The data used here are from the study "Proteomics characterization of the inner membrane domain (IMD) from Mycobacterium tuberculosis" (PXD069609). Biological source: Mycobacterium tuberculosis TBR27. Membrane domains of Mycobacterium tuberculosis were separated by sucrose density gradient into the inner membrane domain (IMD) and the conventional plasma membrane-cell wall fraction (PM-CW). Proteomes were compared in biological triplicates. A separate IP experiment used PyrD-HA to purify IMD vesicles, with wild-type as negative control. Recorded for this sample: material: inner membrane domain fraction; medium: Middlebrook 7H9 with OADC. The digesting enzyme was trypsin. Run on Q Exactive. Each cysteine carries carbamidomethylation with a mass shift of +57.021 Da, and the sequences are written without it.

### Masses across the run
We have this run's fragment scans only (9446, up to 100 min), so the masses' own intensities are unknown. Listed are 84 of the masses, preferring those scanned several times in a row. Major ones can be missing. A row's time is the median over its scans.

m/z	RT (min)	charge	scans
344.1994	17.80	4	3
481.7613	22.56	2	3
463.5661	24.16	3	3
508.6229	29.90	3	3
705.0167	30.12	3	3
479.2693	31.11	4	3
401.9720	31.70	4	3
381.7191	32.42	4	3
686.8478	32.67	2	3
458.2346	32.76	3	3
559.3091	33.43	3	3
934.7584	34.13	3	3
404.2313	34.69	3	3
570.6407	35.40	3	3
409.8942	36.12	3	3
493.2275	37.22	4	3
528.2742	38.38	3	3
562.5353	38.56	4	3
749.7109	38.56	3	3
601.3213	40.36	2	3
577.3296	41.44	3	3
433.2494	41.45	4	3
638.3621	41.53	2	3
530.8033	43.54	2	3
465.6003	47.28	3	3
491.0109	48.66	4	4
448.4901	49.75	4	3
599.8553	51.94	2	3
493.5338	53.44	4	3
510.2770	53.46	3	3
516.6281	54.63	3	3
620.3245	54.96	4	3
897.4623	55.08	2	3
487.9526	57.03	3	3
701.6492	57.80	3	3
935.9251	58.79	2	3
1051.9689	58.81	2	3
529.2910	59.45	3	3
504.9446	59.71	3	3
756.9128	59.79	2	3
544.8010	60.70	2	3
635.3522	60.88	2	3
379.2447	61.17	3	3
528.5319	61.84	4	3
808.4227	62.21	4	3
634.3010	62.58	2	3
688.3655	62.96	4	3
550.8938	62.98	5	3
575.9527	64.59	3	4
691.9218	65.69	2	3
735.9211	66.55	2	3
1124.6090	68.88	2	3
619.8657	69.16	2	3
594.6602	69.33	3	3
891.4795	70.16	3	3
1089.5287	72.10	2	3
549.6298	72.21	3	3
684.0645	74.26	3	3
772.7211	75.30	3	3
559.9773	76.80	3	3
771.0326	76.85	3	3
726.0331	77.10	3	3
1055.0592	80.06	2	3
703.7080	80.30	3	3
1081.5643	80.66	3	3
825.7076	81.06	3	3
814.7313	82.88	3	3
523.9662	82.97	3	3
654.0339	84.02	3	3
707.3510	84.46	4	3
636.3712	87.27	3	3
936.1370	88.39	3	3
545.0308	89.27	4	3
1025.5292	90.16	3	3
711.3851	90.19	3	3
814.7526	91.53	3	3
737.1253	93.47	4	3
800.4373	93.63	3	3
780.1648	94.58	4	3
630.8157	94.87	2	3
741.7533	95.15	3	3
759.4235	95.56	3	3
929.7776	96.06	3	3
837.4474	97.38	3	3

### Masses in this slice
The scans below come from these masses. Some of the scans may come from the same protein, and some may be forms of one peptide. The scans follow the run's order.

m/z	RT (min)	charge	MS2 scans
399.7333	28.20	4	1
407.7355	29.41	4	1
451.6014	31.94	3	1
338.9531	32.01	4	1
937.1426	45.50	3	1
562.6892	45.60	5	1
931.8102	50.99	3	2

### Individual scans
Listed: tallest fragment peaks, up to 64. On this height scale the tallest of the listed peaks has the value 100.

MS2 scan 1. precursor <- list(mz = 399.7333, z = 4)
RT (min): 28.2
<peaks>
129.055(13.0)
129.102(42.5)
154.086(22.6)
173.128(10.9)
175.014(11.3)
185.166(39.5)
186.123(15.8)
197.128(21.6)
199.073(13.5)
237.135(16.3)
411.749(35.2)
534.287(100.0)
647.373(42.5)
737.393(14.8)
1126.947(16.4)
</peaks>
Assignments:
* 534.29 = y5+
* 647.37 = y6+
* 237.14 = b2+
* 737.39 = b7+
* 129.10 = y1-H2O+
* 186.12 = int KG
Suggested sequence: VHKGDTVLVISGKDK
Confidence: highly likely, 90%

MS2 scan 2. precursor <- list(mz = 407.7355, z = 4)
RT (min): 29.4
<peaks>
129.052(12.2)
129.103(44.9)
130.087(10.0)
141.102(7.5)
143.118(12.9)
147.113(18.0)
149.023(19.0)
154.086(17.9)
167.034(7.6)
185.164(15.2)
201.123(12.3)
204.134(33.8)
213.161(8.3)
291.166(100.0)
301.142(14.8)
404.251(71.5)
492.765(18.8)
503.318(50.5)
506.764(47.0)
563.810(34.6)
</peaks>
Assignments:
* 147.11 = y1+
* 204.13 = y2+
* 291.17 = y3+
* 404.25 = y4+
* 503.32 = y5+
* 506.76 = b9++
* 129.10 = y1-H2O+
* 130.09 = y1-NH3+
* 185.16 = int VL-CO
* 201.12 = int TV
* 213.16 = int VL
Suggested sequence: M[Oxidation]KVHKGDTVLVISGK
Confidence: highly likely, 90%

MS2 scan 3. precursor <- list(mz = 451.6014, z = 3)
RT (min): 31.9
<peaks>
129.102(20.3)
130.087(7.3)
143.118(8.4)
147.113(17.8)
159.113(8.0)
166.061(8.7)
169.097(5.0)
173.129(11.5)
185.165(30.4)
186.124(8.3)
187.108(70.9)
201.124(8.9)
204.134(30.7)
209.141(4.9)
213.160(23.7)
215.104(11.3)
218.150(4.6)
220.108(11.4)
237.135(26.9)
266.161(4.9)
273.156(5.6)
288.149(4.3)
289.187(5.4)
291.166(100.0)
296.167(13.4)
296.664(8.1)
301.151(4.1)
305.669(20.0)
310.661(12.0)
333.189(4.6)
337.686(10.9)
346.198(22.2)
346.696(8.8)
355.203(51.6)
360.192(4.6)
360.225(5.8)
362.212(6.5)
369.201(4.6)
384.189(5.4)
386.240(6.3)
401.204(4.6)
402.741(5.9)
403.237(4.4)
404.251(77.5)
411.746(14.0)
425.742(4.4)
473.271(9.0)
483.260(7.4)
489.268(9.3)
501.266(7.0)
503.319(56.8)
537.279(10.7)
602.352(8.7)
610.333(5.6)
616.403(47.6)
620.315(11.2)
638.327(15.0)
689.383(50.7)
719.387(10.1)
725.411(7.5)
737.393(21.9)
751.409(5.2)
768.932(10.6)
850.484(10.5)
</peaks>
Relative to scan 1, the neutral mass is about 243.12 Da lighter. The peaks in common include scan 1's b2+ and b7+. Moved by the same mass: that scan's y5+ to 291.17 (y3+ here), y6+ to 404.25 (y4+ here).
Assignments:
* 147.11 = y1+
* 204.13 = y2+
* 291.17 = y3+
* 404.25 = y4+
* 503.32 = y5+
* 616.40 = y6+
* 237.14 = b2+
* 537.28 = b5+
* 638.33 = b6+
* 737.39 = b7+
* 369.20 = b7++
* 850.48 = b8+
* 425.74 = b8++
* 129.10 = y1-H2O+
* 130.09 = y1-NH3+
* 186.12 = y2-H2O+
* 187.11 = y2-NH3+
* 273.16 = y3-H2O+
* 386.24 = y4-H2O+
* 620.32 = b6-H2O+
* 310.66 = b6-H2O++
* 719.39 = b7-H2O+
* 360.19 = b7-H2O++
* 209.14 = a2+
* 610.33 = a6+
* 173.13 = int TV-CO
* 185.17 = int VL-CO
* 201.12 = int TV
* 213.16 = int VL
* 266.16 = int HK
* 301.15 = int KGD
Suggested sequence: VHKGDTVLVISGK
Confidence: almost certain, 99%

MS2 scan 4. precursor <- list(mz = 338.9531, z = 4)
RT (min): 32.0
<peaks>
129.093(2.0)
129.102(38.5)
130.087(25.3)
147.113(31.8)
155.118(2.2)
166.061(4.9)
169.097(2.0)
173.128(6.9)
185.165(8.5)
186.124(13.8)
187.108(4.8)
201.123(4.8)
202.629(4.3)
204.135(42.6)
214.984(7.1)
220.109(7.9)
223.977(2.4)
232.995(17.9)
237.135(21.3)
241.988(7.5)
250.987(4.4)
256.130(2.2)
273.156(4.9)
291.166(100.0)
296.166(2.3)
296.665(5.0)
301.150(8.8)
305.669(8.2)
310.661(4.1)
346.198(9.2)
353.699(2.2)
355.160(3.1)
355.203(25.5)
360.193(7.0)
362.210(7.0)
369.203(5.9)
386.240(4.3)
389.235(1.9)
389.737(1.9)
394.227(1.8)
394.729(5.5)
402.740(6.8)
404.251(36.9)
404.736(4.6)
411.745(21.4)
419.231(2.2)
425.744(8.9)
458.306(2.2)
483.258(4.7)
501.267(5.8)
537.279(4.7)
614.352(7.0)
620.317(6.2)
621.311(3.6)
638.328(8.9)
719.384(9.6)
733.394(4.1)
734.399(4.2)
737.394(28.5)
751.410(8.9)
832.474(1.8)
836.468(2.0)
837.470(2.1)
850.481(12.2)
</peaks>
The same neutral mass as scan 3, in a different charge state and at about the same time. Recurring here: that scan's b7+, b7++, b8+, b8++, y1+, y2+, y3+ and y4+.
Assignments:
* 147.11 = y1+
* 204.14 = y2+
* 291.17 = y3+
* 404.25 = y4+
* 202.63 = y4++
* 237.14 = b2+
* 537.28 = b5+
* 638.33 = b6+
* 737.39 = b7+
* 369.20 = b7++
* 850.48 = b8+
* 425.74 = b8++
* 129.10 = y1-H2O+
* 130.09 = y1-NH3+
* 186.12 = y2-H2O+
* 187.11 = y2-NH3+
* 273.16 = y3-H2O+
* 386.24 = y4-H2O+
* 620.32 = b6-H2O+
* 310.66 = b6-H2O++
* 719.38 = b7-H2O+
* 360.19 = b7-H2O++
* 832.47 = b8-H2O+
* 173.13 = int TV-CO
* 201.12 = int TV
* 301.15 = int KGD
* 621.31 = b6-H2O+ 13C
Suggested sequence: VHKGDTVLVISGK
Confidence: almost certain, 99%

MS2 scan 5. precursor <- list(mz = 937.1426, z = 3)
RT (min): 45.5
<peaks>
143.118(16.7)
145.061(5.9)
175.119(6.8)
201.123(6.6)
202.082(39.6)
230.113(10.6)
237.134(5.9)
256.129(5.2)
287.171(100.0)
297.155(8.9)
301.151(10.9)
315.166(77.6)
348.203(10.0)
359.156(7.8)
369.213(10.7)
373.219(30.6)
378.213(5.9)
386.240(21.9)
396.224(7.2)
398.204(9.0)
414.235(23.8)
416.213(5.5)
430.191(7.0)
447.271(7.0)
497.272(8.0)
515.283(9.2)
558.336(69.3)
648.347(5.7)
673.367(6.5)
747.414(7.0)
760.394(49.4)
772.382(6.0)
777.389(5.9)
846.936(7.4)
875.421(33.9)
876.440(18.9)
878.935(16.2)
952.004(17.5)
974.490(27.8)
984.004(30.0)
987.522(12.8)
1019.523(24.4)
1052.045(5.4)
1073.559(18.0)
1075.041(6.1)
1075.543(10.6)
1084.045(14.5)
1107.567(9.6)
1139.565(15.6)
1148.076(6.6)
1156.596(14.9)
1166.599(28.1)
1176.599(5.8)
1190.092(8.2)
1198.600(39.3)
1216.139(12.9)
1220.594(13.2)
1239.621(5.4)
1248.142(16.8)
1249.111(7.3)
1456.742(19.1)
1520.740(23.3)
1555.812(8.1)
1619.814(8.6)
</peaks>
Assignments:
* 175.12 = y1+
* 373.22 = y3+
* 558.34 = y5+
* 673.37 = y6+
* 760.39 = y7+
* 875.42 = y8+
* 974.49 = y9+
* 1073.56 = y10+
* 1220.59 = y11+
* 1520.74 = y14+
* 1619.81 = y15+
* 878.94 = y16++
* 984.00 = y18++
* 1019.52 = y19++
* 1084.05 = y20++
* 1148.08 = y21++
* 1198.60 = y22++
* 1248.14 = y23++
* 145.06 = b2+
* 202.08 = b3+
* 315.17 = b4+
* 414.24 = b5+
* 515.28 = b6+
* 772.38 = b8+
* 1156.60 = y11-CH4SO+
* 1456.74 = y14-CH4SO+
* 1555.81 = y15-CH4SO+
* 846.94 = y16-CH4SO++
* 952.00 = y18-CH4SO++
* 987.52 = y19-CH4SO++
* 1052.05 = y20-CH4SO++
* 1075.04 = y20-H2O++
* 1139.57 = y21-NH3++
* 1166.60 = y22-CH4SO++
* 1190.09 = y22-NH3++
* 1216.14 = y23-CH4SO++
* 1239.62 = y23-NH3++
* 297.16 = b4-H2O+
* 396.22 = b5-H2O+
* 497.27 = b6-H2O+
* 287.17 = a4+
* 386.24 = a5+
* 201.12 = int VT
* 230.11 = int TQ
* 237.13 = int HV
* 301.15 = int VSN
* 348.20 = int PIH
* 359.16 = int TQE
* 398.20 = int DGKP
* 430.19 = int TQEA
* 447.27 = int PIHV
* 648.35 = int PIHVSN
* 1075.54 = y20-H2O++ 13C
Suggested sequence: SGGIVTQEAPIHVSNVM[Oxidation]VVDSDGKPTR
Confidence: almost certain, 99%

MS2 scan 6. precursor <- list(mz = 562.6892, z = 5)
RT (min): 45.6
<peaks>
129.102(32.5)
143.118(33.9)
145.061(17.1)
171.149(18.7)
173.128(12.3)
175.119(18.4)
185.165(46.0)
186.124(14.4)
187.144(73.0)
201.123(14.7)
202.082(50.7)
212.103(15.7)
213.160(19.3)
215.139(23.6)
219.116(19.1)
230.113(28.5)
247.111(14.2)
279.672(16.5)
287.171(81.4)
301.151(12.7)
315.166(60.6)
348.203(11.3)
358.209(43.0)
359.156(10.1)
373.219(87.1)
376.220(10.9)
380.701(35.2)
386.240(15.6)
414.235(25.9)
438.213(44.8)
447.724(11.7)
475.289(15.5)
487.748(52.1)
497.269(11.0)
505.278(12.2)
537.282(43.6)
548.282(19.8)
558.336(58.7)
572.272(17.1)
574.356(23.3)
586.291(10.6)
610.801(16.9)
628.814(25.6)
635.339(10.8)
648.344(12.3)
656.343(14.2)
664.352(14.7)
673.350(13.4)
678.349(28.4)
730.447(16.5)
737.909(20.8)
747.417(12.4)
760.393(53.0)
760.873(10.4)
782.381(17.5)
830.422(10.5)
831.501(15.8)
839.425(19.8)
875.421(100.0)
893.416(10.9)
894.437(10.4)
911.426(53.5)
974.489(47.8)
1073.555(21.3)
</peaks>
The same neutral mass as scan 5, in a different charge state and at about the same time. The peaks in common include scan 5's b5+, y1+, y3+, y5+, y7+, y8+, y9+ and y10+.
Assignments:
* 175.12 = y1+
* 373.22 = y3+
* 558.34 = y5+
* 279.67 = y5++
* 760.39 = y7+
* 380.70 = y7++
* 875.42 = y8+
* 438.21 = y8++
* 974.49 = y9+
* 487.75 = y9++
* 1073.56 = y10+
* 537.28 = y10++
* 610.80 = y11++
* 760.87 = y14++
* 586.29 = y16+++
* 656.34 = y18+++
* 145.06 = b2+
* 202.08 = b3+
* 315.17 = b4+
* 414.24 = b5+
* 497.27 = b6-H2O+
* 287.17 = a4+
* 386.24 = a5+
* 173.13 = int VT-CO
* 186.12 = int GK
* 201.12 = int VT
* 212.10 = int TQ-H2O
* 219.12 = int VM[Oxidation]-CO
* 230.11 = int TQ
* 247.11 = int VM[Oxidation]
* 301.15 = int VSN
* 348.20 = int PIH
* 359.16 = int TQE
* 648.34 = int PIHVSN
Suggested sequence: SGGIVTQEAPIHVSNVM[Oxidation]VVDSDGKPTR
Confidence: almost certain, 99%
Likely also present: LVAEKDSITGVVVASAK, 3+, precursor 562.99. Ions: b2+ 213.16, y4+ 376.22, y5+ 475.29, y6+ 574.36, y8+ 730.45, y9+ 831.50

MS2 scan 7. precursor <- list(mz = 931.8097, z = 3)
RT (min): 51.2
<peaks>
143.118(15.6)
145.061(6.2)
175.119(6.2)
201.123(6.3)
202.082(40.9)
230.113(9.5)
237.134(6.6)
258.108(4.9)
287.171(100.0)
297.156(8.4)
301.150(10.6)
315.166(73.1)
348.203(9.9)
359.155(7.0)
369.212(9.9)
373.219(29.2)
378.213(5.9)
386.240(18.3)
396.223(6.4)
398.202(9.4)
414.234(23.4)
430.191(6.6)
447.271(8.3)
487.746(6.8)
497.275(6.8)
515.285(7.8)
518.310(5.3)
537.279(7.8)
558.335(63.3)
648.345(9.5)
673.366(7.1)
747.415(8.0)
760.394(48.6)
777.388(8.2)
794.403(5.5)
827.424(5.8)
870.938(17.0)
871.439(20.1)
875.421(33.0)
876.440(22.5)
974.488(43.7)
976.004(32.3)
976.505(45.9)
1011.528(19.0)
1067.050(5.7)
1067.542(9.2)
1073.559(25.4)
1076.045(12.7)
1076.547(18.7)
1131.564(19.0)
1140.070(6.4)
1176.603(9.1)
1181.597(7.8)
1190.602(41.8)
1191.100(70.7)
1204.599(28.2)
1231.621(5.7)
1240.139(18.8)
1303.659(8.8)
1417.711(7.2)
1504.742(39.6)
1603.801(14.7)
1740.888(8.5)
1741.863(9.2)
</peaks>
Relative to scan 5, the neutral mass is about 16.00 Da lighter. Shared peaks include scan 5's y1+, y3+, y5+, y6+, y7+, y8+, y9+ and y10+. Shifted by that mass, divided by the ion's charge: that scan's y11+ to 1204.60, y14+ to 1504.74, y15+ to 1603.80, y16++ to 870.94, y18++ to 976.00.
Assignments:
* 175.12 = y1+
* 373.22 = y3+
* 558.34 = y5+
* 673.37 = y6+
* 760.39 = y7+
* 875.42 = y8+
* 974.49 = y9+
* 487.75 = y9++
* 1073.56 = y10+
* 537.28 = y10++
* 1204.60 = y11+
* 1303.66 = y12+
* 1417.71 = y13+
* 1504.74 = y14+
* 1603.80 = y15+
* 870.94 = y16++
* 976.00 = y18++
* 1011.53 = y19++
* 1076.05 = y20++
* 1140.07 = y21++
* 1240.14 = y23++
* 145.06 = b2+
* 202.08 = b3+
* 315.17 = b4+
* 414.23 = b5+
* 515.29 = b6+
* 1067.54 = y20-NH3++
* 1131.56 = y21-NH3++
* 1181.60 = y22-H2O++
* 1231.62 = y23-NH3++
* 297.16 = b4-H2O+
* 396.22 = b5-H2O+
* 497.28 = b6-H2O+
* 287.17 = a4+
* 386.24 = a5+
* 201.12 = int VT
* 230.11 = int TQ
* 237.13 = int HV
* 258.11 = int QE
* 301.15 = int VSN
* 348.20 = int PIH
* 359.16 = int TQE
* 398.20 = int DGKP
* 430.19 = int TQEA
* 447.27 = int PIHV
* 648.35 = int PIHVSN
* 871.44 = y16++ 13C
* 976.51 = y18++ 13C
* 1076.55 = y20++ 13C
Suggested sequence: SGGIVTQEAPIHVSNVMVVDSDGKPTR
Confidence: almost certain, 99%

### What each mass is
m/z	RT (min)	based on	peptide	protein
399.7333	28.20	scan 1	VHKGDTVLVISGKDK	rplX
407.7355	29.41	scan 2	M[Oxidation]KVHKGDTVLVISGK	rplX
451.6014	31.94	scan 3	VHKGDTVLVISGK	rplX
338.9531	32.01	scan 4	VHKGDTVLVISGK	rplX
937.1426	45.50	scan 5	SGGIVTQEAPIHVSNVM[Oxidation]VVDSDGKPTR	rplX
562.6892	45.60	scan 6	SGGIVTQEAPIHVSNVM[Oxidation]VVDSDGKPTR	rplX
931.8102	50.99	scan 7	SGGIVTQEAPIHVSNVMVVDSDGKPTR	rplX

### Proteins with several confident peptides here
- Scans 1, 2, 3, 4, 5, 6 and 7: 4 peptides of Large ribosomal subunit protein uL24 (rplX, P9WHB7). These scans cover residues 1-17 and 56-82 of its 105 residues.